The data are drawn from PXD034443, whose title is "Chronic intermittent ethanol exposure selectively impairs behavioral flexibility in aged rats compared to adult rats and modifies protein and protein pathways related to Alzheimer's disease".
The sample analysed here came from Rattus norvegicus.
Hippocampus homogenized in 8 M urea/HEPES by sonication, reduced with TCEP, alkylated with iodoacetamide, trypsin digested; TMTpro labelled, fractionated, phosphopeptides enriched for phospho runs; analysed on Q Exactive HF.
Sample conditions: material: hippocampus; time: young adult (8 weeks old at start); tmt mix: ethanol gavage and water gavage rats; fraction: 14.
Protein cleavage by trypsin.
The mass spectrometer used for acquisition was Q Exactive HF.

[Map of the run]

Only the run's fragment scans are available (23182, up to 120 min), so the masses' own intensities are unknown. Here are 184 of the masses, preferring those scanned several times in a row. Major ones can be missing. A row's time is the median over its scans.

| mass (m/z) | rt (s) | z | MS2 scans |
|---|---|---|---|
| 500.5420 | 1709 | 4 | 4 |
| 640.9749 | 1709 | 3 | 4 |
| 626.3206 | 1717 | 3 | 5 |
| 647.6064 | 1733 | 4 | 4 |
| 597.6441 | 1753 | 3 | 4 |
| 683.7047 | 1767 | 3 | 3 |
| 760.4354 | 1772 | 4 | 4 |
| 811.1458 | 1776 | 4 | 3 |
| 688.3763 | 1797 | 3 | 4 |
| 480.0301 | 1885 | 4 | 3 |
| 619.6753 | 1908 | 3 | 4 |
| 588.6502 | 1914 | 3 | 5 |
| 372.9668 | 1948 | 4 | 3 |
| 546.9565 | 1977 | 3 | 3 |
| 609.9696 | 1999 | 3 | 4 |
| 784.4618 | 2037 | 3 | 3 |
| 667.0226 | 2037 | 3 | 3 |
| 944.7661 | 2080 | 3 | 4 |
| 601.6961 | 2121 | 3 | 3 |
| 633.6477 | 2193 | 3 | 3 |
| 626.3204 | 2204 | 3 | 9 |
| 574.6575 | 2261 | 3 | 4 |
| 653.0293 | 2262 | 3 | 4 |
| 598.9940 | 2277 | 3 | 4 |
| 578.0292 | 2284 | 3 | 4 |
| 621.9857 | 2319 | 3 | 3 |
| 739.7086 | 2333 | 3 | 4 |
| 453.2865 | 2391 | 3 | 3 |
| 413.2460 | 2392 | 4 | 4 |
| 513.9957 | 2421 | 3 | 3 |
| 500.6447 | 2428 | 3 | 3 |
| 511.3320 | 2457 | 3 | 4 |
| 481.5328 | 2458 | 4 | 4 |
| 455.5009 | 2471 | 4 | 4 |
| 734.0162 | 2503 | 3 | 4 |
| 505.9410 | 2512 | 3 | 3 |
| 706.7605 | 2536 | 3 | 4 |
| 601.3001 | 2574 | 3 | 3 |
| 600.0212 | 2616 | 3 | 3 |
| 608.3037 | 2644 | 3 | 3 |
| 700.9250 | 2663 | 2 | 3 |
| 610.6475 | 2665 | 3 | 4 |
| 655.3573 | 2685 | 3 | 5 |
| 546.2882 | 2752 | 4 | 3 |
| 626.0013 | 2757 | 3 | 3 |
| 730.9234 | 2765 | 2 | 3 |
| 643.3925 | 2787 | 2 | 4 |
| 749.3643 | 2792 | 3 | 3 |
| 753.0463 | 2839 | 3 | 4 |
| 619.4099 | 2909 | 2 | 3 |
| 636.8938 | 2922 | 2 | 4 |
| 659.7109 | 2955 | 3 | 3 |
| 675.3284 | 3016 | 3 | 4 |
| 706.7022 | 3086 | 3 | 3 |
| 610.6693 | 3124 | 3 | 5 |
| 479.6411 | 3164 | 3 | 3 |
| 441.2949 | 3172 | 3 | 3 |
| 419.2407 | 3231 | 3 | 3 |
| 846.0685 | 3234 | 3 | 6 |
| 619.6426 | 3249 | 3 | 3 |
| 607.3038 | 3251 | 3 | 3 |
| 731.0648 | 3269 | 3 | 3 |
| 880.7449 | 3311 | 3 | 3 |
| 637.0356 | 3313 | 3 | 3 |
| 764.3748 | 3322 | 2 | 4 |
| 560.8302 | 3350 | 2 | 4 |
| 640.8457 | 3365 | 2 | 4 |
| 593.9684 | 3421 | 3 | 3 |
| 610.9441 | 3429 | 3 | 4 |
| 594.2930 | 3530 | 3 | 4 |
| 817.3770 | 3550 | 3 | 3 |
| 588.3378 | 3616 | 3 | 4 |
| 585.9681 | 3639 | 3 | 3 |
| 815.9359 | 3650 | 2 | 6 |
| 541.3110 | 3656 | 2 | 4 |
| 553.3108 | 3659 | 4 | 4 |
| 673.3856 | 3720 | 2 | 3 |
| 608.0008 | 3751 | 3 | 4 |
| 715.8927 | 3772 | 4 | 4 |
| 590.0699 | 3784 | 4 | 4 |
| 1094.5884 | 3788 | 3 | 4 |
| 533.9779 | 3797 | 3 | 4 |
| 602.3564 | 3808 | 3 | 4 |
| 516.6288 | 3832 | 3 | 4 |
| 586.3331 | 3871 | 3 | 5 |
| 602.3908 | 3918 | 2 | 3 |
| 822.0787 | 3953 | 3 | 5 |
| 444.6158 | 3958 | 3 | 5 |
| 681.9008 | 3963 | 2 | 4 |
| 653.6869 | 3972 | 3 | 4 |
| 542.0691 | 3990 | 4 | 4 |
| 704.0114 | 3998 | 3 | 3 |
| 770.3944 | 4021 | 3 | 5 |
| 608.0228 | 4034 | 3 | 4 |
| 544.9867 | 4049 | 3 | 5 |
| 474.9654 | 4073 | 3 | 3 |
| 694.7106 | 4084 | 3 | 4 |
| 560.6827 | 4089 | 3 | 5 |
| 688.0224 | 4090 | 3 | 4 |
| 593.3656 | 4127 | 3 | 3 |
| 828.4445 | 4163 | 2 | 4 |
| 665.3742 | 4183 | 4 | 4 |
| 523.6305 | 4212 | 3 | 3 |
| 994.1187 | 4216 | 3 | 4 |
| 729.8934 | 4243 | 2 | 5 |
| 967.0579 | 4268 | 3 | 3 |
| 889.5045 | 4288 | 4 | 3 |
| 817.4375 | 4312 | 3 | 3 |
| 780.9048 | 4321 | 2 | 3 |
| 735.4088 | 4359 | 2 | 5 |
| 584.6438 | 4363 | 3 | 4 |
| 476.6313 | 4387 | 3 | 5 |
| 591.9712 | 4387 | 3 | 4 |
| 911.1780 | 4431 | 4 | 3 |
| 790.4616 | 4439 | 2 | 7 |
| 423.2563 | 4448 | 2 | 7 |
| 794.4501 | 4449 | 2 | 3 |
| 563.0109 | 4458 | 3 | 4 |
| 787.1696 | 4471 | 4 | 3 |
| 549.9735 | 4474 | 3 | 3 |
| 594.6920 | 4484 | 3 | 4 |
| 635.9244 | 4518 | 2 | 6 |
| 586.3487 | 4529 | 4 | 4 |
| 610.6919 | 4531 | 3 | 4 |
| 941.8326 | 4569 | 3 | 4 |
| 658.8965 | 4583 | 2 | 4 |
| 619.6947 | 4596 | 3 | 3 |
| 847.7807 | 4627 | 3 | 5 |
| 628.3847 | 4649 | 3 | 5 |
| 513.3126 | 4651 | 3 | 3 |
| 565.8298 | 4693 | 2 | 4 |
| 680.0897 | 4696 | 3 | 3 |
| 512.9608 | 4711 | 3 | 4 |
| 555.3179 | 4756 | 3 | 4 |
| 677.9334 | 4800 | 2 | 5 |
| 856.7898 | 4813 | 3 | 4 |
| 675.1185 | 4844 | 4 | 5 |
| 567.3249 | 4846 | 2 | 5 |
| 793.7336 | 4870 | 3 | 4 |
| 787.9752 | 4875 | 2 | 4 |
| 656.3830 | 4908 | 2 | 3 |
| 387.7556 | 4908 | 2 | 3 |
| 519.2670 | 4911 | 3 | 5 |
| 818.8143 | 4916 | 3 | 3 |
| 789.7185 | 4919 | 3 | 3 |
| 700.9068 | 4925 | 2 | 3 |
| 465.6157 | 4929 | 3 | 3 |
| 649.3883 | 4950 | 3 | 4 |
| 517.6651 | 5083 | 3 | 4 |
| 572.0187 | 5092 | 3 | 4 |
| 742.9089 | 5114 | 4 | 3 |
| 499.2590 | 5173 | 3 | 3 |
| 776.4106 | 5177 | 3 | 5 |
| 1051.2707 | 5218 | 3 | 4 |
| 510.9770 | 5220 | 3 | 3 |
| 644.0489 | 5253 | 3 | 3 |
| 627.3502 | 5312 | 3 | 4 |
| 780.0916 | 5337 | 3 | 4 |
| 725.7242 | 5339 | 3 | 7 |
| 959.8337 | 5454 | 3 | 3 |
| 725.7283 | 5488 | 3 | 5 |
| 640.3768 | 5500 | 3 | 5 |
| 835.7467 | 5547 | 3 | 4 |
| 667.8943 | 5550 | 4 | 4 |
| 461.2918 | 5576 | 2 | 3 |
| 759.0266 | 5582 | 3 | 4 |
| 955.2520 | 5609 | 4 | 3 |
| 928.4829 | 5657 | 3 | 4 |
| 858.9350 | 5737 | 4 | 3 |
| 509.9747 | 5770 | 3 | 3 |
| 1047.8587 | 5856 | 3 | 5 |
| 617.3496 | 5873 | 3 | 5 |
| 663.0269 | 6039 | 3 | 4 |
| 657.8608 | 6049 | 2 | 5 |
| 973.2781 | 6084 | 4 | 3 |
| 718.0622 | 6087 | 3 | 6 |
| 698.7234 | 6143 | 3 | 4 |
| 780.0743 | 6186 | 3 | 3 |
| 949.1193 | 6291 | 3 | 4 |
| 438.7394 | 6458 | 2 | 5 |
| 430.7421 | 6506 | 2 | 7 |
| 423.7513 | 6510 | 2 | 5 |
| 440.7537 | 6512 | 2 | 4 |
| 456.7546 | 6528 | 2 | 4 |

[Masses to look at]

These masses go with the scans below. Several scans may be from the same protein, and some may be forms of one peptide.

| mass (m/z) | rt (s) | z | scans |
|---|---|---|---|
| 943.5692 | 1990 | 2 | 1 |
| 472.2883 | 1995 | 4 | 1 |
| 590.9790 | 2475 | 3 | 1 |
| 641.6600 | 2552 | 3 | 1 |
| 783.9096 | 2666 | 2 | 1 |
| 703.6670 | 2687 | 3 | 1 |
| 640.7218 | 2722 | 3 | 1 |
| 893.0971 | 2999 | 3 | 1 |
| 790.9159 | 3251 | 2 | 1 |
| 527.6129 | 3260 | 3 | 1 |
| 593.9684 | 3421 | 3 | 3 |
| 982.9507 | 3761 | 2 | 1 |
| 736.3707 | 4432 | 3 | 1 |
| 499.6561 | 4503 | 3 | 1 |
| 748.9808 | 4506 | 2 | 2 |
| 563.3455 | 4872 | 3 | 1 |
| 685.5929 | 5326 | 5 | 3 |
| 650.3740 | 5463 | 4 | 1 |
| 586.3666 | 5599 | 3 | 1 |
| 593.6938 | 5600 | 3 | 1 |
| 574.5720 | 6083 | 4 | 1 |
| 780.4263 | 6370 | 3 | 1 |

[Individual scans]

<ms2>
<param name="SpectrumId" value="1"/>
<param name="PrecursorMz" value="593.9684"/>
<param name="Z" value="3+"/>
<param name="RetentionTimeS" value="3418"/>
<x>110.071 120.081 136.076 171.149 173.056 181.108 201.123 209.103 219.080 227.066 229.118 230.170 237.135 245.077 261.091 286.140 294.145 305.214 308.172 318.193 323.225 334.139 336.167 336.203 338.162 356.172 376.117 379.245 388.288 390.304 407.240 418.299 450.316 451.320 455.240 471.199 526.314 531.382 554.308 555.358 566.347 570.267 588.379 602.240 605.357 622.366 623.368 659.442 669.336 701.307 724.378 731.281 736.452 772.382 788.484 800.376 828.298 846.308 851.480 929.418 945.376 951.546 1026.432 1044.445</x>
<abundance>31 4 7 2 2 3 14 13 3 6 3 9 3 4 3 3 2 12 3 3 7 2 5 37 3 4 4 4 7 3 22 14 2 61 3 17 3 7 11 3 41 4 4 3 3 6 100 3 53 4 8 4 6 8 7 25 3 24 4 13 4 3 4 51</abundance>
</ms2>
Top hit: VVHAFDMEDLGDK[+304.2071] (99%)
Source protein: CDGSH iron-sulfur domain-containing protein 1 (Cisd1, B0K020)
Peak identities:
y(1) +K[+304.2071]: 451.320
y(2) +D: 566.347
y(3) +G: 623.368
y(4) +L: 736.452
y(5) +D: 851.480
b(3) +VVH: 336.203
b(4) +A: 407.240
b(5) +F: 554.308
b(6) +D: 669.336
b(7) +M: 800.376
b(8) +E: 929.418
b(9) +D: 1044.445
y(3)-H2O: 605.357
b(3)-H2O: 318.193
b(9)-H2O: 1026.432
b(10)-H2O++: 570.267
a(2): 171.149
a(4): 379.245
a(5): 526.314
a(7): 772.382
internal-GD: 173.056
internal-HA-CO: 181.108
internal-DL-CO: 201.123
internal-HA: 209.103
internal-ED-H2O: 227.066
internal-DL: 229.118
internal-VH: 237.135
internal-ED: 245.077
internal-ME: 261.091
internal-DLG: 286.140
internal-VHA: 308.172
internal-AFD: 334.139
internal-HAF: 356.172
internal-DME: 376.117
internal-VHAF: 455.240
internal-HAFD: 471.199
imm H: 110.071
imm F: 120.081
tag ion: 305.214

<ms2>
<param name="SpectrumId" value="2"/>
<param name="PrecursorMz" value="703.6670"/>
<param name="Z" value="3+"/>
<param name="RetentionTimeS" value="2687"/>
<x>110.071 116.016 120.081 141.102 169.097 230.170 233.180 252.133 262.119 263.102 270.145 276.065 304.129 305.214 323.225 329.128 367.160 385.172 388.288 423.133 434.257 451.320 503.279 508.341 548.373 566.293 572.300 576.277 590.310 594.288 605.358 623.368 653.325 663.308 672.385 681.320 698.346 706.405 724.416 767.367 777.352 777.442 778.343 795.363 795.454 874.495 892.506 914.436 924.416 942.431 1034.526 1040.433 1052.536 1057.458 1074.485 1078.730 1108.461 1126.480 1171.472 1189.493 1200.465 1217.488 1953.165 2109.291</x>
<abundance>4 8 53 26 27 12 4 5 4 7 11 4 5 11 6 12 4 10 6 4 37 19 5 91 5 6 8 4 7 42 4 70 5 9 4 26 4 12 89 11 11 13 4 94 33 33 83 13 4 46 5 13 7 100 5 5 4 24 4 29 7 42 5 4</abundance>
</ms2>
Top hit: [+304.2071]-EC[+57.0215]SNFDC[+57.0215]PATDGK[+304.2071] (99%)
Source protein: Adhesion G protein-coupled receptor B2 (Adgrb2, D3ZN99)
Peak identities:
y(1) +K[+304.2071]: 451.320
y(2) +G: 508.341
y(3) +D: 623.368
y(4) +T: 724.416
y(5) +A: 795.454
y(6) +P: 892.506
y(7) +C[+57.0215]: 1052.536
b(1) +[+304.2071]-E: 434.257
b(2) +C[+57.0215]: 594.288
b(3) +S: 681.320
b(4) +N: 795.363
b(5) +F: 942.431
b(6) +D: 1057.458
b(7) +C[+57.0215]: 1217.488
y(3)-H2O: 605.358
y(4)-H2O: 706.405
y(5)-H2O: 777.442
y(6)-H2O: 874.495
y(7)-H2O: 1034.526
b(2)-H2O: 576.277
b(3)-H2O: 663.308
b(4)-H2O: 777.352
b(4)-NH3: 778.343
b(5)-H2O: 924.416
b(6)-NH3: 1040.433
b(7)-NH3: 1200.465
a(2): 566.293
a(3): 653.325
a(4): 767.367
a(5): 914.436
a(7): 1189.493
internal-PA-CO: 141.102
internal-PA: 169.097
internal-PAT-H2O: 252.133
internal-NF: 262.119
internal-FD: 263.102
internal-PAT: 270.145
internal-DC[+57.0215]: 276.065
internal-C[+57.0215]PA: 329.128
internal-PATD: 385.172
internal-FDC[+57.0215]: 423.133
imm F: 120.081
tag ion: 305.214

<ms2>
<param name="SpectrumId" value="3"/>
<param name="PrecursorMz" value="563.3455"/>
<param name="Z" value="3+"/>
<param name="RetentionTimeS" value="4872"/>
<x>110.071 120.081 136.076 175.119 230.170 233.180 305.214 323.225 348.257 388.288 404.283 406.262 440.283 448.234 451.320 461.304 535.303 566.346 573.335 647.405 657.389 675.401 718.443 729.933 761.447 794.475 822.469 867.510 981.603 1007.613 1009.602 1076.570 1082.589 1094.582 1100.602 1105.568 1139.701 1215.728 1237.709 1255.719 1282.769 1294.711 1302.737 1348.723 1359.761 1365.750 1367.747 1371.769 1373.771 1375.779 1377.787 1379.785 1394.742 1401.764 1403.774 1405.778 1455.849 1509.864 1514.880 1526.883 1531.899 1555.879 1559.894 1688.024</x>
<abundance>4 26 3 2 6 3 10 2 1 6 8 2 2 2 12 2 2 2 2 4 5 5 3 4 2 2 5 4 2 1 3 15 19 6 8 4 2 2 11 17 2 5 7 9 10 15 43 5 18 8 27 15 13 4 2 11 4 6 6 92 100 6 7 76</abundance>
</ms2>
Top hit: unknown

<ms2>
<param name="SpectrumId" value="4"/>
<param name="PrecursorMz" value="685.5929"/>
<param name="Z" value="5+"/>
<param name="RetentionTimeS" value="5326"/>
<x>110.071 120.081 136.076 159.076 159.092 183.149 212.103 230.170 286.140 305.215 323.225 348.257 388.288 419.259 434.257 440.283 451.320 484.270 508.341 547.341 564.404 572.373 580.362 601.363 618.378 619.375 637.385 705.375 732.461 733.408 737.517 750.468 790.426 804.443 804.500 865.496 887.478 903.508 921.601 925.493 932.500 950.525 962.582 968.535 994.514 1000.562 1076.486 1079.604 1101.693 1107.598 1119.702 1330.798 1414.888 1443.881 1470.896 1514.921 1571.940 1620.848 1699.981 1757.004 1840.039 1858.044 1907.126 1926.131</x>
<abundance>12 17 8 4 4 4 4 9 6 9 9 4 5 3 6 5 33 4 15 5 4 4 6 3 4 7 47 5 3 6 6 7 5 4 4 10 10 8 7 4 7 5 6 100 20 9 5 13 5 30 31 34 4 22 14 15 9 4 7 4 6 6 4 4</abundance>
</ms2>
Top hit: [+304.2071]-K[+304.2071]PSPTPGGLAGEGTLQSLTC[+57.0215]LIGEK[+304.2071] (90%)
Source protein: Activated CDC42 kinase 1 (Tnk2, Q5U2X5)
Peak identities:
y(1) +K[+304.2071]: 451.320
y(2) +E: 580.362
y(3) +G: 637.385
y(4) +I: 750.468
b(1) +[+304.2071]-K[+304.2071]: 737.517
b(3) +PS: 921.601
b(5) +PT: 1119.702
b(8) +PGG: 1330.798
b(9) +L: 1443.881
b(10) +A: 1514.921
b(11) +G: 1571.940
y(3)-H2O: 619.375
y(4)-H2O: 732.461
y(7)-NH3: 1107.598
b(5)-H2O: 1101.693
internal-PGG: 212.103
internal-SPT: 286.140
tag ion: 305.215

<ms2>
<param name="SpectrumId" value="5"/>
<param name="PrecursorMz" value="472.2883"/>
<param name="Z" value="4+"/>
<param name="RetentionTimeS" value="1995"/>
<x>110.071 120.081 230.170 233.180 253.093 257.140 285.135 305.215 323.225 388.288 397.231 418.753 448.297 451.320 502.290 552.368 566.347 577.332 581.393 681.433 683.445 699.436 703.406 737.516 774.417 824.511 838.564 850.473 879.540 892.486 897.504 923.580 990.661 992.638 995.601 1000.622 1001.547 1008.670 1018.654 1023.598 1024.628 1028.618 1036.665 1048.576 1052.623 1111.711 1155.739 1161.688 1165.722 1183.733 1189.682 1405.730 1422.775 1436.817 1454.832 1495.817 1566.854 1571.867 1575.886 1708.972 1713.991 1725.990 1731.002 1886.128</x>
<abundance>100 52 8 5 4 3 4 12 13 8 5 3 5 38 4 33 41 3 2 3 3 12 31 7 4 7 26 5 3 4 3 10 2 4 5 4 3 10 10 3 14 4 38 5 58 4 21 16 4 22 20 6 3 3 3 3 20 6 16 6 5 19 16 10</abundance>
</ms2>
Top hit: [+304.2071]-K[+304.2071]TPTFHDK[+304.2071] (99%)
Source protein: Cytochrome c oxidase subunit 7B, mitochondrial (Cox7b, P80431)
Peak identities:
y(1) +K[+304.2071]: 451.320
y(2) +D: 566.347
y(3) +H: 703.406
y(4) +F: 850.473
y(6) +PT: 1048.576
b(1) +[+304.2071]-K[+304.2071]: 737.516
b(2) +T: 838.564
b(4) +PT: 1036.665
b(5) +F: 1183.733
b(4)-H2O: 1018.654
b(5)-H2O: 1165.722
a(4): 1008.670
a(5): 1155.739
parent: 1886.128
internal-HD: 253.093
internal-FH-CO: 257.140
internal-FH: 285.135
imm H: 110.071
imm F: 120.081
tag ion: 305.215

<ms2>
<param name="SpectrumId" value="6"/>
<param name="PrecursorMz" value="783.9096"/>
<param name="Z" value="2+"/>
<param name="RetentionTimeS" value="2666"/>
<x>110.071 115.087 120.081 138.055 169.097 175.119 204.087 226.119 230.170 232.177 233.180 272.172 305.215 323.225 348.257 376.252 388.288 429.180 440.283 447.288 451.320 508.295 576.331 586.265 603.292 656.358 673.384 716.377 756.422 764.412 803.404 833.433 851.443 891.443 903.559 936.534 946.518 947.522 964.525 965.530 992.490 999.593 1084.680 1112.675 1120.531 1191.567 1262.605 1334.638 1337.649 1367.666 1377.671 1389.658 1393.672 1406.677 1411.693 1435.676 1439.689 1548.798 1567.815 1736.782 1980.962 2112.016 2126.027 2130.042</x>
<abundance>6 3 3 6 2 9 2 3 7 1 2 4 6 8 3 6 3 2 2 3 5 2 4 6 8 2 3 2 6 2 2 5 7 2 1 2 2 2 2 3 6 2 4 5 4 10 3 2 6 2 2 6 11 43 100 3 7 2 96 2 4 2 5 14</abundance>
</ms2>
Top hit: [+304.2071]-AAETSSIPAMER (99%)
Source protein: Acyl-CoA dehydrogenase family, member 10 (Acad10, A0ABZ3NNP8)
Peak identities:
y(1) +R: 175.119
y(5): 603.292
y(6) +I: 716.377
y(7) +S: 803.404
y(10) +ETS: 1120.531
y(11) +A: 1191.567
b(1) +[+304.2071]-A: 376.252
b(2) +A: 447.288
b(3) +E: 576.331
b(5) +TS: 764.412
b(6) +S: 851.443
b(7) +I: 964.525
y(5)-NH3: 586.265
b(6)-H2O: 833.433
b(7)-H2O: 946.518
a(1): 348.257
a(7): 936.534
tag ion: 305.215
b(7)-H2O isotope: 947.522

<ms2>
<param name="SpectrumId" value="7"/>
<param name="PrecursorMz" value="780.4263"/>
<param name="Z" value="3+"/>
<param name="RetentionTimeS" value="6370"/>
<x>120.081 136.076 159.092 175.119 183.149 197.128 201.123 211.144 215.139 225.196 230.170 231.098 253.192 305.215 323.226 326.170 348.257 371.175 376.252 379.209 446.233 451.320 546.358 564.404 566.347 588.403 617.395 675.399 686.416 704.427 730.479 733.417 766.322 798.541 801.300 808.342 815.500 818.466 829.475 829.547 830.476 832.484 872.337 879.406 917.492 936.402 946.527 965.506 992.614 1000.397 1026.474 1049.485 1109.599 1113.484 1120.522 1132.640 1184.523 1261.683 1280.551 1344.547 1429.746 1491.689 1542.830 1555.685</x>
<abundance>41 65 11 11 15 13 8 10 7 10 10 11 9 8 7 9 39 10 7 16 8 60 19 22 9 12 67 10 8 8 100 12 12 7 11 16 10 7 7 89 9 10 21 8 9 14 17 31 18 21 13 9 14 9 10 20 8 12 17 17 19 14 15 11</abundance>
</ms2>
Top hit: [+304.2071]-ANLTNM[+15.9949]LESVMAELTLLR (90%)
Source protein: Retrotransposon Gag like 6 (Rtl6, A0A8I6G8M7)
Peak identities:
y(1) +R: 175.119
y(7): 815.500
y(10) +SVM: 1132.640
y(11) +E: 1261.683
b(1) +[+304.2071]-A: 376.252
b(4) +NLT: 704.427
b(5) +N: 818.466
b(6) +M[+15.9949]: 965.506
b(4)-H2O: 686.416
a(1): 348.257
tag ion: 305.215

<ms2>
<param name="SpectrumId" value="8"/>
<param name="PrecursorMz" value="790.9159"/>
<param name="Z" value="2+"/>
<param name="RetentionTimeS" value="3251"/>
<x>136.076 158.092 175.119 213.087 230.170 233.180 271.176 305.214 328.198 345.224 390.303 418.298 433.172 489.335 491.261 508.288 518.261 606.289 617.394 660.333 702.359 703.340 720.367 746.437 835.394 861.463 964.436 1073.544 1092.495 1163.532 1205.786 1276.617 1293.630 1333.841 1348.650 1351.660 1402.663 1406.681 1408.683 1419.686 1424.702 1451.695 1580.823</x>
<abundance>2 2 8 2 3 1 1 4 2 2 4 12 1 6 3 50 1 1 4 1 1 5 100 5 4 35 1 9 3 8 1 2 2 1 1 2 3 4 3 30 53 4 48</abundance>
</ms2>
Top hit: [+304.2071]-LAQEDPDYGLR (99%)
Source protein: Catalase (Cat, P04762)
Peak identities:
y(1) +R: 175.119
y(3) +GL: 345.224
y(4) +Y: 508.288
y(6) +PD: 720.367
y(7) +D: 835.394
y(8) +E: 964.436
y(9) +Q: 1092.495
y(10) +A: 1163.532
b(1) +[+304.2071]-L: 418.298
b(2) +A: 489.335
b(3) +Q: 617.394
b(4) +E: 746.437
b(5) +D: 861.463
b(7) +PD: 1073.544
b(9) +YG: 1293.630
y(1)-NH3: 158.092
y(2)-NH3: 271.176
y(3)-NH3: 328.198
y(4)-NH3: 491.261
y(5)-NH3: 606.289
y(6)-H2O: 702.359
y(6)-NH3: 703.340
a(1): 390.303
parent: 1580.823
internal-DP: 213.087
internal-PDYG: 433.172
imm Y: 136.076
tag ion: 305.214

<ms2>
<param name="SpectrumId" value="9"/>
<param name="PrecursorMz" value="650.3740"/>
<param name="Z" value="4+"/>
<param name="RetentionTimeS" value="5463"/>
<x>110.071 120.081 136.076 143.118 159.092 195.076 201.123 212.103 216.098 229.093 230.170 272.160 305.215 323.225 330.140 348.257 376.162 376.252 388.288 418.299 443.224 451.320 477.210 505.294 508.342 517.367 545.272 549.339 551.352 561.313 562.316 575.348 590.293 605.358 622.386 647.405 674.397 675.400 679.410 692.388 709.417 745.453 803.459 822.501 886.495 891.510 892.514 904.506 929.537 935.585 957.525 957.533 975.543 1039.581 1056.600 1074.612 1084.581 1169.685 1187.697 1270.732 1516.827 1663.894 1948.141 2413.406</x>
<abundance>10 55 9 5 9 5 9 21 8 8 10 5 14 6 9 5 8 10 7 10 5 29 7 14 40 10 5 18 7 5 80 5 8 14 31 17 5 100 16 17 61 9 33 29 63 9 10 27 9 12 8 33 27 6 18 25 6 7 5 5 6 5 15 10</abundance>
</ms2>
Top hit: [+304.2071]-AEGLQTAVLTNNFLLSNGK[+304.2071] (99%)
Source protein: Acyl-CoA dehydrogenase family, member 10 (Acad10, A0ABZ3NNP8)
Peak identities:
y(1) +K[+304.2071]: 451.320
y(2) +G: 508.342
y(3) +N: 622.386
y(4) +S: 709.417
y(5) +L: 822.501
y(6) +L: 935.585
b(1) +[+304.2071]-A: 376.252
b(2) +E: 505.294
b(3) +G: 562.316
b(4) +L: 675.400
b(5) +Q: 803.459
b(6) +T: 904.506
b(7) +A: 975.543
b(8) +V: 1074.612
b(9) +L: 1187.697
b(12) +TNN: 1516.827
b(13) +F: 1663.894
y(3)-NH3: 605.358
y(4)-NH3: 692.388
b(6)-H2O: 886.495
b(7)-H2O: 957.533
b(8)-H2O: 1056.600
b(9)-H2O: 1169.685
b(10)-H2O: 1270.732
a(1): 348.257
a(4): 647.405
internal-LS: 201.123
internal-TN: 216.098
internal-NN: 229.093
internal-TAV: 272.160
internal-TNN: 330.140
internal-NNF: 376.162
internal-LTNN: 443.224
internal-TNNF: 477.210
imm F: 120.081
tag ion: 305.215

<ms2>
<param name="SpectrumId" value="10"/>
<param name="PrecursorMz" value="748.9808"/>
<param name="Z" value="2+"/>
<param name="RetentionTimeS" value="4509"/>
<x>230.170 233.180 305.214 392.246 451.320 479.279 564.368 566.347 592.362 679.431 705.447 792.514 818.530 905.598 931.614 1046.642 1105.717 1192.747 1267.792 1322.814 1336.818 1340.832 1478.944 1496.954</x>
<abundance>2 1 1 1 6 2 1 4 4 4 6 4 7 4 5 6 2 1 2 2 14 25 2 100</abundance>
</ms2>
Top hit: [+304.2071]-SSILLIDK[+304.2071] (99%)
Source protein: Synaptopodin (Synpo, Q9Z327)
Peak identities:
y(1) +K[+304.2071]: 451.320
y(2) +D: 566.347
y(3) +I: 679.431
y(4) +L: 792.514
y(5) +L: 905.598
y(7) +SI: 1105.717
b(1) +[+304.2071]-S: 392.246
b(2) +S: 479.279
b(3) +I: 592.362
b(4) +L: 705.447
b(5) +L: 818.530
b(6) +I: 931.614
b(7) +D: 1046.642
a(3): 564.368
parent: 1496.954
tag ion: 305.214

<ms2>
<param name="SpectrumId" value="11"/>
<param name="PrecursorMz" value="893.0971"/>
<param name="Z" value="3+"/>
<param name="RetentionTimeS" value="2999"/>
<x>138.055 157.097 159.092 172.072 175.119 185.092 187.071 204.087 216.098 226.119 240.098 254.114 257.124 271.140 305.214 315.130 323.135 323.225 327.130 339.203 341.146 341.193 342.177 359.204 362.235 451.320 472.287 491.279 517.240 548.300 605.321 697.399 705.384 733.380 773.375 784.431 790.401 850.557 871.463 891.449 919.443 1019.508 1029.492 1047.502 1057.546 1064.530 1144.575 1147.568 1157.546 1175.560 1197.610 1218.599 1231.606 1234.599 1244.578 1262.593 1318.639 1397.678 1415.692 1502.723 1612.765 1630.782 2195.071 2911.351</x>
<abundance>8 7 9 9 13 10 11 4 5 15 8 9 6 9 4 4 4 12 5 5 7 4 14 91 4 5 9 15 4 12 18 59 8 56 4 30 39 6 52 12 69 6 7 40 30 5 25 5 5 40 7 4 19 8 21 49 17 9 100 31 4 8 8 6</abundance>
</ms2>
Top hit: [+304.2071]-GEGGQGEQQSPSSSWSSPQIPSR (99%)
Source protein: 1-phosphatidylinositol 3-phosphate 5-kinase (Pikfyve, A0A8I5YBG1)
Peak identities:
y(1) +R: 175.119
y(3) +PS: 359.204
y(4) +I: 472.287
y(6) +PQ: 697.399
y(7) +S: 784.431
y(8) +S: 871.463
y(9) +W: 1057.546
y(10) +S: 1144.575
y(11) +S: 1231.606
y(12) +S: 1318.639
y(13) +P: 1415.692
y(14) +S: 1502.723
y(15) +Q: 1630.782
b(1) +[+304.2071]-G: 362.235
b(2) +E: 491.279
b(3) +G: 548.300
b(4) +G: 605.321
b(5) +Q: 733.380
b(6) +G: 790.401
b(7) +E: 919.443
b(8) +Q: 1047.502
b(9) +Q: 1175.560
b(10) +S: 1262.593
y(3)-H2O: 341.193
y(3)-NH3: 342.177
y(13)-H2O: 1397.678
y(15)-H2O: 1612.765
b(6)-NH3: 773.375
b(8)-H2O: 1029.492
b(9)-H2O: 1157.546
b(10)-H2O: 1244.578
a(5): 705.384
a(7): 891.449
a(8): 1019.508
a(9): 1147.568
a(10): 1234.599
internal-SP-CO: 157.097
internal-SP: 185.092
internal-EG: 187.071
internal-QS: 216.098
internal-PQ: 226.119
internal-QQ: 257.124
internal-QGE: 315.130
internal-PQI: 339.203
imm W: 159.092
tag ion: 305.214

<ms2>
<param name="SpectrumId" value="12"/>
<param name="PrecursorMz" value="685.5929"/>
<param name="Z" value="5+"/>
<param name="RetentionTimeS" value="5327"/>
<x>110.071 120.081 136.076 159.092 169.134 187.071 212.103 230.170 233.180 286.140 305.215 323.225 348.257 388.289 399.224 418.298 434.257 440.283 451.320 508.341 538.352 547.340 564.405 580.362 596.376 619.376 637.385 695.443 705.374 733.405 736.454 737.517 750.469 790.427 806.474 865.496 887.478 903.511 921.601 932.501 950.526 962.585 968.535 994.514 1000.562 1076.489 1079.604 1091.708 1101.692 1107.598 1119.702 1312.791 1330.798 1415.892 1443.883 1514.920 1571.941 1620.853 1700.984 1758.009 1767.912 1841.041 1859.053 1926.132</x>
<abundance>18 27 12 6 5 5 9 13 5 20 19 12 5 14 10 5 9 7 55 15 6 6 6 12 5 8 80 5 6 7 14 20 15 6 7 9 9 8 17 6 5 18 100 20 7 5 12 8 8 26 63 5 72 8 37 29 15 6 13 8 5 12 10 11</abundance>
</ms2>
Same precursor as scan 4 and at about the same time. Recurring here: that scan's b(8), b(9), b(10), b(11), y(1), y(2), y(3) and y(4).
Top hit: [+304.2071]-K[+304.2071]PSPTPGGLAGEGTLQSLTC[+57.0215]LIGEK[+304.2071] (99%)
Source protein: Activated CDC42 kinase 1 (Tnk2, Q5U2X5)
Peak identities:
y(1) +K[+304.2071]: 451.320
y(2) +E: 580.362
y(3) +G: 637.385
y(4) +I: 750.469
b(1) +[+304.2071]-K[+304.2071]: 737.517
b(3) +PS: 921.601
b(5) +PT: 1119.702
b(8) +PGG: 1330.798
b(9) +L: 1443.883
b(10) +A: 1514.920
b(11) +G: 1571.941
b(12) +E: 1700.984
b(13) +G: 1758.009
b(14) +T: 1859.053
y(3)-H2O: 619.376
y(7)-NH3: 1107.598
b(5)-H2O: 1101.692
b(8)-H2O: 1312.791
b(14)-H2O: 1841.041
a(5): 1091.708
a(9): 1415.892
internal-GE: 187.071
internal-PGG: 212.103
internal-SPT: 286.140
tag ion: 305.215

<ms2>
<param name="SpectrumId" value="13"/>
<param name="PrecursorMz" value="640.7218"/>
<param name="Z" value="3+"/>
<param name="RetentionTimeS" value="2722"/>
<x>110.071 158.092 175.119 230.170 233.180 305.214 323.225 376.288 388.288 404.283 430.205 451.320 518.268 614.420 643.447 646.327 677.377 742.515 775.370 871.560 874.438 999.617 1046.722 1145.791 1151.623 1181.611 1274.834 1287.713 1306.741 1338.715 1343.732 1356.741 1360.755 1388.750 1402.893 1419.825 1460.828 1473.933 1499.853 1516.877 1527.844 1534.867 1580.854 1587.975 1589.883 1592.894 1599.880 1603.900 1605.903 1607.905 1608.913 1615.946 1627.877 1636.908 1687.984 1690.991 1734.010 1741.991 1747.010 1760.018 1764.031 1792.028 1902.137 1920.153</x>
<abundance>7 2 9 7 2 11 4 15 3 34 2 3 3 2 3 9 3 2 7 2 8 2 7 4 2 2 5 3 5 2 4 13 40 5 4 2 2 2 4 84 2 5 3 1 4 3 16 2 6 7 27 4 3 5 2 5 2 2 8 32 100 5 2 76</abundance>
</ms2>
Top hit: [+304.2071]-VPLK[+304.2071]VEQANSAR (99%)
Source protein: Unconventional myosin-VI (Myo6, A0A8I6ACM8)
Peak identities:
y(1) +R: 175.119
y(5): 518.268
y(6) +Q: 646.327
y(7) +E: 775.370
y(8) +V: 874.438
y(9) +K[+304.2071]: 1306.741
y(10) +L: 1419.825
y(11) +P: 1516.877
b(1) +[+304.2071]-V: 404.283
b(3) +PL: 614.420
b(4) +K[+304.2071]: 1046.722
b(5) +V: 1145.791
b(6) +E: 1274.834
b(7) +Q: 1402.893
b(8) +A: 1473.933
b(9) +N: 1587.975
y(1)-NH3: 158.092
y(4)-NH3: 430.205
y(11)-NH3: 1499.853
a(1): 376.288
parent: 1920.153
internal-PLK[+304.2071]: 643.447
internal-PLK[+304.2071]V: 742.515
internal-PLK[+304.2071]VE: 871.560
internal-PLK[+304.2071]VEQ: 999.617
tag ion: 305.214

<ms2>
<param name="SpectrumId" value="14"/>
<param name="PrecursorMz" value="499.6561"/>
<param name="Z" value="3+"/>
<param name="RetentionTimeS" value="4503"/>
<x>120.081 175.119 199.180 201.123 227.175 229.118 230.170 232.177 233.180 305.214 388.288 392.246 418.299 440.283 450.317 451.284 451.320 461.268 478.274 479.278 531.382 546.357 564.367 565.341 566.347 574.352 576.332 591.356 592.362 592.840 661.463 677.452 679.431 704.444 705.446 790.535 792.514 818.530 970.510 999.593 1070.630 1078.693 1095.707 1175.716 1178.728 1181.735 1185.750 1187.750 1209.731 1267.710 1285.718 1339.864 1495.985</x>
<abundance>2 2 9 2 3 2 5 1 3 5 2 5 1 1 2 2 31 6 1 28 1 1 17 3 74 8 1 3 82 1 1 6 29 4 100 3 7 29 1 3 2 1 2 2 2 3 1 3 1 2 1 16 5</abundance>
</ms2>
The same neutral mass as scan 10, in a different charge state and at about the same time. Shared peaks include that scan's b(2), b(3), b(4), b(5), y(1), y(2), y(3) and y(4).
Top hit: [+304.2071]-SSILLIDK[+304.2071] (99%)
Source protein: Synaptopodin (Synpo, Q9Z327)
Peak identities:
y(1) +K[+304.2071]: 451.320
y(2) +D: 566.347
y(3) +I: 679.431
y(4) +L: 792.514
b(1) +[+304.2071]-S: 392.246
b(2) +S: 479.278
b(3) +I: 592.362
b(4) +L: 705.446
b(5) +L: 818.530
b(2)-H2O: 461.268
b(3)-H2O: 574.352
a(2): 451.284
a(3): 564.367
a(4): 677.452
a(5): 790.535
internal-IL-CO: 199.180
internal-SI: 201.123
internal-IL: 227.175
internal-ID: 229.118
tag ion: 305.214

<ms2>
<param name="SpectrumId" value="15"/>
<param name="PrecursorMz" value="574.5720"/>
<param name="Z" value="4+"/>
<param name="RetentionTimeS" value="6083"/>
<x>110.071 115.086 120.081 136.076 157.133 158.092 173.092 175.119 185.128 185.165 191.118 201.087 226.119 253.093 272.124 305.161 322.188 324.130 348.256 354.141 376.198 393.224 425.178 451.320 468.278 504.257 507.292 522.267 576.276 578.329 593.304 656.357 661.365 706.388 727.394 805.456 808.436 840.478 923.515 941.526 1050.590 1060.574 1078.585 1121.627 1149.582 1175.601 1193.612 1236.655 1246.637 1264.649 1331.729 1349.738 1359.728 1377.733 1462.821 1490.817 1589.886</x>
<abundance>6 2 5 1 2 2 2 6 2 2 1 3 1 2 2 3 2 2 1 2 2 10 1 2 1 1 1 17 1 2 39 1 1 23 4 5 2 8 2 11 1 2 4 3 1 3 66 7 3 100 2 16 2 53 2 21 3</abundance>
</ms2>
Top hit: [+304.2071]-YTSALTHDAILVIAEAFR (99%)
Source protein: Glutamate receptor 3 (Gria3, P19492)
Peak identities:
y(1) +R: 175.119
y(2) +F: 322.188
y(3) +A: 393.224
y(4) +E: 522.267
y(5) +A: 593.304
y(6) +I: 706.388
y(7) +V: 805.456
b(1) +[+304.2071]-Y: 468.278
b(3) +TS: 656.357
b(4) +A: 727.394
b(5) +L: 840.478
b(6) +T: 941.526
b(7) +H: 1078.585
b(8) +D: 1193.612
b(9) +A: 1264.649
b(10) +I: 1377.733
b(11) +L: 1490.817
b(12) +V: 1589.886
y(1)-NH3: 158.092
y(2)-NH3: 305.161
y(3)-NH3: 376.198
y(4)-H2O: 504.257
y(5)-NH3: 576.276
b(6)-H2O: 923.515
b(7)-H2O: 1060.574
b(8)-H2O: 1175.601
b(9)-H2O: 1246.637
b(10)-H2O: 1359.728
a(7): 1050.590
a(9): 1236.655
a(10): 1349.738
a(11): 1462.821
internal-AL-CO: 157.133
internal-AE-CO: 173.092
internal-AL: 185.128
internal-AE: 201.087
internal-HD: 253.093
internal-AEA: 272.124
internal-HDA: 324.130
internal-THD: 354.141
internal-THDA: 425.178
imm H: 110.071
imm F: 120.081
imm Y: 136.076

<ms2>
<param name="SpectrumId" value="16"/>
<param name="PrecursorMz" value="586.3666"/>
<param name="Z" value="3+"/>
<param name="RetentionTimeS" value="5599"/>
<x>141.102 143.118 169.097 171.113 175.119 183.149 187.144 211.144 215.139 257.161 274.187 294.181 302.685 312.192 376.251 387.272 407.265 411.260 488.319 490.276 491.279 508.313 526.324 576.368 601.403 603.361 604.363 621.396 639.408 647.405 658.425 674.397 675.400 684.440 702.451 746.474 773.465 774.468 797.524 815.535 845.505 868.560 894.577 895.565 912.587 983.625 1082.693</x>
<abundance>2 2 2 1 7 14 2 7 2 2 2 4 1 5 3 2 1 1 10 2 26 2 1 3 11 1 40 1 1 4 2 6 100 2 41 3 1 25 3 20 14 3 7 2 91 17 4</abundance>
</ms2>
Top hit: [+304.2071]-ADIAVAPLTITLVR (99%)
Source protein: Glutamate receptor 3 (Gria3, P19492)
Peak identities:
y(1) +R: 175.119
y(2) +V: 274.187
y(3) +L: 387.272
y(4) +T: 488.319
y(5) +I: 601.403
y(6) +T: 702.451
y(7) +L: 815.535
y(8) +P: 912.587
y(9) +A: 983.625
y(10) +V: 1082.693
b(1) +[+304.2071]-A: 376.251
b(2) +D: 491.279
b(3) +I: 604.363
b(4) +A: 675.400
b(5) +V: 774.468
b(6) +A: 845.505
y(2)-NH3: 257.161
y(6)-H2O: 684.440
y(7)-H2O: 797.524
y(8)-H2O: 894.577
y(8)-NH3: 895.565
a(3): 576.368
a(4): 647.405
a(5): 746.474
internal-AP-CO: 141.102
internal-AV-CO: 143.118
internal-AP: 169.097
internal-AV: 171.113
internal-PL-CO: 183.149
internal-LT-CO: 187.144
internal-PL: 211.144
internal-LT: 215.139
internal-PLT-H2O: 294.181
internal-PLT: 312.192
internal-PLTIT: 526.324
internal-PLTITL: 639.408

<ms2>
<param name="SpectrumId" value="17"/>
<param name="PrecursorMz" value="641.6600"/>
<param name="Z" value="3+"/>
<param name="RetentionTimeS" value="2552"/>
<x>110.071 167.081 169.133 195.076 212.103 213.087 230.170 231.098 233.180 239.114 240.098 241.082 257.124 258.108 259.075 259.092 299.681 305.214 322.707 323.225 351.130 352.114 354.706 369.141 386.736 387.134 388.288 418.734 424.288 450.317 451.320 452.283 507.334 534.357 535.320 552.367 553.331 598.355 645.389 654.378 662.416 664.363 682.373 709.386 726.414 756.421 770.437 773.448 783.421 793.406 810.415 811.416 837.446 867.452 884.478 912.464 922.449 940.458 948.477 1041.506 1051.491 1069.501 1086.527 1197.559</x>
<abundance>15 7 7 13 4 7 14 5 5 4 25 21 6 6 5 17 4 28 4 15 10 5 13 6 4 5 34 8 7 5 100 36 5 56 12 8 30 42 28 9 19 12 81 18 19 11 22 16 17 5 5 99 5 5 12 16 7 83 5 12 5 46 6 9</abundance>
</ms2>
Top hit: [+304.2071]-FTEEEEQQM[+15.9949]K[+304.2071] (99%)
Source protein: Proline dehydrogenase (Prodh, F1MAR6)
Peak identities:
y(1) +K[+304.2071]: 451.320
y(2) +M[+15.9949]: 598.355
y(2)++: 299.681
y(3) +Q: 726.414
b(1) +[+304.2071]-F: 452.283
b(2) +T: 553.331
b(3) +E: 682.373
b(4) +E: 811.416
b(5) +E: 940.458
b(6) +E: 1069.501
b(7) +Q: 1197.559
y(2)-CH4SO: 534.357
y(3)-CH4SO: 662.416
y(3)-NH3: 709.386
y(4)-NH3: 837.446
b(2)-H2O: 535.320
b(3)-H2O: 664.363
b(4)-H2O: 793.406
b(5)-H2O: 922.449
b(6)-H2O: 1051.491
a(1): 424.288
a(3): 654.378
a(4): 783.421
a(5): 912.464
a(6): 1041.506
internal-TE-H2O: 213.087
internal-TE: 231.098
internal-EQ-H2O: 240.098
internal-EE-H2O: 241.082
internal-QQ: 257.124
internal-EQ: 258.108
internal-EE: 259.092
tag ion: 305.214

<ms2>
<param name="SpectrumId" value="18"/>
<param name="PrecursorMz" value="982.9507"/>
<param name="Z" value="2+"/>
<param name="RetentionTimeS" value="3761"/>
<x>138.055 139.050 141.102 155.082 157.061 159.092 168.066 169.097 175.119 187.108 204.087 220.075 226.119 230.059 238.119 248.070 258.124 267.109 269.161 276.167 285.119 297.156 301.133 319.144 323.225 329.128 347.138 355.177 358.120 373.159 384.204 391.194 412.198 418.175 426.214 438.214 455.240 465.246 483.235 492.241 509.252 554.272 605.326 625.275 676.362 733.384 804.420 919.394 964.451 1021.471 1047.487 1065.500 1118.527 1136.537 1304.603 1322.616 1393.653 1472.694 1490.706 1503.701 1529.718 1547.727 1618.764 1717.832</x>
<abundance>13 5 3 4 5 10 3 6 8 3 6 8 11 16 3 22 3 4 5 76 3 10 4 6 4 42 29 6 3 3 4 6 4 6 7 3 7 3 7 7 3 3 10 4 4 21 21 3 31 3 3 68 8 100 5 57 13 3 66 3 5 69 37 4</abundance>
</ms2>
Top hit: C[+57.0215]SVAGPAWATC[+57.0215]AGALTDTR (99%)
Source protein: Adhesion G protein-coupled receptor B2 (Adgrb2, D3ZN99)
Peak identities:
y(1) +R: 175.119
y(2) +T: 276.167
y(3) +D: 391.194
y(4) +T: 492.241
y(5) +L: 605.326
y(6) +A: 676.362
y(7) +G: 733.384
y(8) +A: 804.420
y(9) +C[+57.0215]: 964.451
y(10) +T: 1065.500
y(11) +A: 1136.537
y(12) +W: 1322.616
y(13) +A: 1393.653
y(14) +P: 1490.706
y(15) +G: 1547.727
y(16) +A: 1618.764
y(17) +V: 1717.832
b(2) +C[+57.0215]S: 248.070
b(3) +V: 347.138
b(4) +A: 418.175
y(10)-H2O: 1047.487
y(11)-H2O: 1118.527
y(12)-H2O: 1304.603
y(14)-H2O: 1472.694
y(15)-H2O: 1529.718
b(2)-H2O: 230.059
b(3)-H2O: 329.128
b(7)-H2O: 625.275
a(2): 220.075
a(3): 319.144
internal-PA-CO: 141.102
internal-GP: 155.082
internal-PA: 169.097
internal-SV: 187.108
internal-AGP: 226.119
internal-AW: 258.124
internal-AGPA: 297.156
internal-PAW: 355.177
internal-GPAW: 412.198
internal-PAWA: 426.214
imm W: 159.092

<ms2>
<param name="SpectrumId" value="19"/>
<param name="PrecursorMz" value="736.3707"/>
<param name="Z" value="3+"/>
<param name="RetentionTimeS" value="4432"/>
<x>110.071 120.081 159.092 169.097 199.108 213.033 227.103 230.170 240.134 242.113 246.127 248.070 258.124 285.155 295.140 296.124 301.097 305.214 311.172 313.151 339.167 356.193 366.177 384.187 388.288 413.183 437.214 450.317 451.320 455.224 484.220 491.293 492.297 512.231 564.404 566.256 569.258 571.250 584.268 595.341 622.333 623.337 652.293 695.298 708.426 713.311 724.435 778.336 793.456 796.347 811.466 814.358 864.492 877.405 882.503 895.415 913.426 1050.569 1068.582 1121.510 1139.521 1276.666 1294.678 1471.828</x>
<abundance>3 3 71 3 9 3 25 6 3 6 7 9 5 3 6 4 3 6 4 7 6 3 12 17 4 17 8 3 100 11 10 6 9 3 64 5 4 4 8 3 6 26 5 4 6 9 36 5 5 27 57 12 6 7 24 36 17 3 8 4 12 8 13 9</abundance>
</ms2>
Top hit: SGPAAAEETVPEWASC[+57.0215]LK[+304.2071] (99%)
Source protein: Synaptopodin (Synpo, Q9Z327)
Peak identities:
y(1) +K[+304.2071]: 451.320
y(2) +L: 564.404
y(3) +C[+57.0215]: 724.435
y(4) +S: 811.466
y(5) +A: 882.503
y(6) +W: 1068.582
y(8) +PE: 1294.678
b(3) +SGP: 242.113
b(4) +A: 313.151
b(5) +A: 384.187
b(6) +A: 455.224
b(7) +E: 584.268
b(8) +E: 713.311
b(9) +T: 814.358
b(10) +V: 913.426
b(12) +PE: 1139.521
y(4)-H2O: 793.456
y(5)-H2O: 864.492
y(6)-H2O: 1050.569
y(8)-H2O: 1276.666
b(4)-H2O: 295.140
b(5)-H2O: 366.177
b(6)-H2O: 437.214
b(7)-H2O: 566.256
b(8)-H2O: 695.298
b(9)-H2O: 796.347
b(10)-H2O: 895.415
b(12)-H2O: 1121.510
a(4): 285.155
a(5): 356.193
internal-PA: 169.097
internal-PE-CO: 199.108
internal-PE: 227.103
internal-PAA: 240.134
internal-SC[+57.0215]: 248.070
internal-WA: 258.124
internal-PAAA: 311.172
internal-PEW: 413.183
internal-PEWA: 484.220
internal-PAAAEE: 569.258
internal-PEWAS: 571.250
imm W: 159.092
tag ion: 305.214

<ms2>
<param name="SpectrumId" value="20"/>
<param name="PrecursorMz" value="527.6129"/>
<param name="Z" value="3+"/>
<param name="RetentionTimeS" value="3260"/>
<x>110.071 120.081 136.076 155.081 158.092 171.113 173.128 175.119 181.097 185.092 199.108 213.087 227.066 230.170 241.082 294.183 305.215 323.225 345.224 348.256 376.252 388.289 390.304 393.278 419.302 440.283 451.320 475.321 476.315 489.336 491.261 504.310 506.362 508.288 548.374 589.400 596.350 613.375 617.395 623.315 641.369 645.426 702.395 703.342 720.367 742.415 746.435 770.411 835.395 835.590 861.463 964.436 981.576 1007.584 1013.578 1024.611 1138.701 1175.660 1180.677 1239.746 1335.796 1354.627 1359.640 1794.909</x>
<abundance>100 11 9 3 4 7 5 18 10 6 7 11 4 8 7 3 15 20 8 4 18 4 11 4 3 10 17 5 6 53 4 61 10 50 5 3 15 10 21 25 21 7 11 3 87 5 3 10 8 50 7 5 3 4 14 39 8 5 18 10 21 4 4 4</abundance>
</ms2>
The same neutral mass as scan 8, at another charge and at about the same time. The peaks in common include scan 8's b(4), b(5), y(1), y(3), y(4), y(6), y(7) and y(8).
Top hit: [+304.2071]-LAQEDPDYGLR (95%)
Source protein: Catalase (Cat, P04762)
Peak identities:
y(1) +R: 175.119
y(3) +GL: 345.224
y(4) +Y: 508.288
y(5) +D: 623.315
y(6) +P: 720.367
y(7) +D: 835.395
y(8) +E: 964.436
b(2) +[+304.2071]-LA: 489.336
b(3) +Q: 617.395
b(4) +E: 746.435
b(5) +D: 861.463
y(1)-NH3: 158.092
y(4)-NH3: 491.261
y(6)-NH3: 703.342
a(1): 390.304
a(3): 589.400
imm Y: 136.076
tag ion: 305.215

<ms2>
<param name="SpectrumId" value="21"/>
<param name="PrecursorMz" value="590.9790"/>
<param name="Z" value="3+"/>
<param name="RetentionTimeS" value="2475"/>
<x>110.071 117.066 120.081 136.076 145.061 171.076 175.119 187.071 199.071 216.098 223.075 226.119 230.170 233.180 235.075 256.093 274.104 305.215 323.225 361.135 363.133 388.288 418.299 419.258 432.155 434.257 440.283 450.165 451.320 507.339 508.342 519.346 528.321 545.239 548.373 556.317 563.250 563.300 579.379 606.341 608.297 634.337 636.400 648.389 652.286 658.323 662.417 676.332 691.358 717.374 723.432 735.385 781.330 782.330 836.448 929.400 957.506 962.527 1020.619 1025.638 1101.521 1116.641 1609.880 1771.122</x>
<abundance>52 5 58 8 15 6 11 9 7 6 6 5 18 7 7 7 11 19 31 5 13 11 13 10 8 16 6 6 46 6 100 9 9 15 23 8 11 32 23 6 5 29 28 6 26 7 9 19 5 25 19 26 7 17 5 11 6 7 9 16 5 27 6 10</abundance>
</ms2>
Top hit: M[+15.9949]SQSIIVSGESGAGK[+304.2071] (99%)
Source protein: Unconventional myosin-VI (Myo6, A0A8I6ACM8)
Peak identities:
y(1) +K[+304.2071]: 451.320
y(2) +G: 508.342
y(3) +A: 579.379
y(4) +G: 636.400
y(5) +S: 723.432
b(2) +M[+15.9949]S: 235.075
b(3) +Q: 363.133
b(4) +S: 450.165
b(5) +I: 563.250
b(6) +I: 676.332
b(2)-CH4SO: 171.076
b(4)-H2O: 432.155
b(5)-H2O: 545.239
b(6)-H2O: 658.323
internal-SGA: 216.098
internal-SGE-H2O: 256.093
internal-SGE: 274.104
internal-SGES: 361.135
tag ion: 305.215

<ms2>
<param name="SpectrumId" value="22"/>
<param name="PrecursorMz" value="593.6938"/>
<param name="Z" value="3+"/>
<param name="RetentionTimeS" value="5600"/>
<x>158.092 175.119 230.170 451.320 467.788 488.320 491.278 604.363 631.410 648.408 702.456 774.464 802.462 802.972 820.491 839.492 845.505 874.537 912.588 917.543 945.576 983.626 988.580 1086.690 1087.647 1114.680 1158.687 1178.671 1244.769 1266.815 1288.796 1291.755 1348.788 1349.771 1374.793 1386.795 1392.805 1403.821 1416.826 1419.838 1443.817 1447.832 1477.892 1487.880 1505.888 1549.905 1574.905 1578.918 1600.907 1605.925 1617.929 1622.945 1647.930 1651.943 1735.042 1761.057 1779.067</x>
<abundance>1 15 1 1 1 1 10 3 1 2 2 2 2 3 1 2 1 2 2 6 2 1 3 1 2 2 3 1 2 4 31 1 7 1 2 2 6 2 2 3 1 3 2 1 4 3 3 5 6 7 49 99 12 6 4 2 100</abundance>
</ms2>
Top hit: unassigned

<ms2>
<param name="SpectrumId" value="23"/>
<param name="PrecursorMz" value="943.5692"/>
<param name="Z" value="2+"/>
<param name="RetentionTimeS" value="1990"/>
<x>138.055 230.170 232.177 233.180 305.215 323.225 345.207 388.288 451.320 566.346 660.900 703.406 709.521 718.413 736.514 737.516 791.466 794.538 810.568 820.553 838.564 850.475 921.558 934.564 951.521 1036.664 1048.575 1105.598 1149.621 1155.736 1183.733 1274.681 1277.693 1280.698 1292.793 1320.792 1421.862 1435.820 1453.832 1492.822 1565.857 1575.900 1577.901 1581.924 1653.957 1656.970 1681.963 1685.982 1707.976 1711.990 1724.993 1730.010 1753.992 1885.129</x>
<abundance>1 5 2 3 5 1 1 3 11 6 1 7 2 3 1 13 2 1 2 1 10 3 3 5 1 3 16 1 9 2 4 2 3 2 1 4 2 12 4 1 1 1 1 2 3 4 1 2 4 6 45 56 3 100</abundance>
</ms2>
The same neutral mass as scan 5, in a different charge state and at about the same time. Shared peaks include scan 5's b(2), b(4), b(5), y(1), y(2), y(3), y(4) and y(6).
Top hit: [+304.2071]-K[+304.2071]TPTFHDK[+304.2071] (99%)
Source protein: Cytochrome c oxidase subunit 7B, mitochondrial (Cox7b, P80431)
Peak identities:
y(1) +K[+304.2071]: 451.320
y(2) +D: 566.346
y(3) +H: 703.406
y(4) +F: 850.475
y(5) +T: 951.521
y(6) +P: 1048.575
y(7) +T: 1149.621
b(1) +[+304.2071]-K[+304.2071]: 737.516
b(2) +T: 838.564
b(4) +PT: 1036.664
b(5) +F: 1183.733
b(6) +H: 1320.792
b(6)++: 660.900
b(7) +D: 1435.820
b(7)++: 718.413
b(2)-H2O: 820.553
a(1): 709.521
a(2): 810.568
a(5): 1155.736
a(6): 1292.793
parent-H2O++: 934.564
tag ion: 305.215

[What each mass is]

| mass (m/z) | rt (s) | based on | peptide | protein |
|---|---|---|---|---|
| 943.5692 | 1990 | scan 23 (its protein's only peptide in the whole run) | [+304.2071]-K[+304.2071]TPTFHDK[+304.2071] | Cox7b (rests on one peptide) |
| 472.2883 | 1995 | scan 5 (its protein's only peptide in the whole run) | [+304.2071]-K[+304.2071]TPTFHDK[+304.2071] | Cox7b (rests on one peptide) |
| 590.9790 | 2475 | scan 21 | M[+15.9949]SQSIIVSGESGAGK[+304.2071] | Myo6 |
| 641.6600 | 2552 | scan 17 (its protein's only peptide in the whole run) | [+304.2071]-FTEEEEQQM[+15.9949]K[+304.2071] | Prodh (rests on one peptide) |
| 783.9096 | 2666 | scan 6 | [+304.2071]-AAETSSIPAMER | Acad10 |
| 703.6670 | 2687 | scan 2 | [+304.2071]-EC[+57.0215]SNFDC[+57.0215]PATDGK[+304.2071] | Adgrb2 |
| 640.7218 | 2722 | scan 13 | [+304.2071]-VPLK[+304.2071]VEQANSAR | Myo6 |
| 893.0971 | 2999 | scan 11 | [+304.2071]-GEGGQGEQQSPSSSWSSPQIPSR | Pikfyve |
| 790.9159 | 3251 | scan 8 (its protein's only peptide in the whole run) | [+304.2071]-LAQEDPDYGLR | Cat (rests on one peptide) |
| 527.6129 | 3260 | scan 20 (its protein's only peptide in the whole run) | [+304.2071]-LAQEDPDYGLR | Cat (rests on one peptide) |
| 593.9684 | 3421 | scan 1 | VVHAFDMEDLGDK[+304.2071] | Cisd1 |
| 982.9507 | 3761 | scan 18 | C[+57.0215]SVAGPAWATC[+57.0215]AGALTDTR | Adgrb2 |
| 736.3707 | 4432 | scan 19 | SGPAAAEETVPEWASC[+57.0215]LK[+304.2071] | Synpo |
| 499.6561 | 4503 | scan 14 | [+304.2071]-SSILLIDK[+304.2071] | Synpo |
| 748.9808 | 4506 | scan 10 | [+304.2071]-SSILLIDK[+304.2071] | Synpo |
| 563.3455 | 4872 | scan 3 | not assigned | - |
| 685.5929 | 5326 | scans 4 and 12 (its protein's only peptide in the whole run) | [+304.2071]-K[+304.2071]PSPTPGGLAGEGTLQSLTC[+57.0215]LIGEK[+304.2071] | Tnk2 (rests on one peptide) |
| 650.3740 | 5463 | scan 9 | [+304.2071]-AEGLQTAVLTNNFLLSNGK[+304.2071] | Acad10 |
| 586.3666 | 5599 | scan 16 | [+304.2071]-ADIAVAPLTITLVR | Gria3 |
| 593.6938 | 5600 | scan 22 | not assigned | - |
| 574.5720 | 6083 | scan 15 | [+304.2071]-YTSALTHDAILVIAEAFR | Gria3 |
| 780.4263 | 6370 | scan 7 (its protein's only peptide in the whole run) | [+304.2071]-ANLTNM[+15.9949]LESVMAELTLLR | Rtl6 (rests on one peptide) |

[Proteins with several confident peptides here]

- Scans 2 and 18: 2 peptides of Adhesion G protein-coupled receptor B2 (Adgrb2, D3ZN99). These scans cover residues 436-467 of its 1560 residues.
- Scans 6 and 9: 2 peptides of Acyl-CoA dehydrogenase family, member 10 (Acad10, A0ABZ3NNP8). These scans cover residues 147-165 and 431-442 of its 1100 residues.
- Scans 10, 14 and 19: 2 peptides of Synaptopodin (Synpo, Q9Z327). These scans cover residues 385-392 and 673-690 of its 931 residues.
- Scans 13 and 21: 2 peptides of Unconventional myosin-VI (Myo6, A0A8I6ACM8). These scans cover residues 143-157 and 409-420 of its 1294 residues.
- Scans 15 and 16: 2 peptides of Glutamate receptor 3 (Gria3, P19492). These scans cover residues 299-316 and 496-509 of its 888 residues.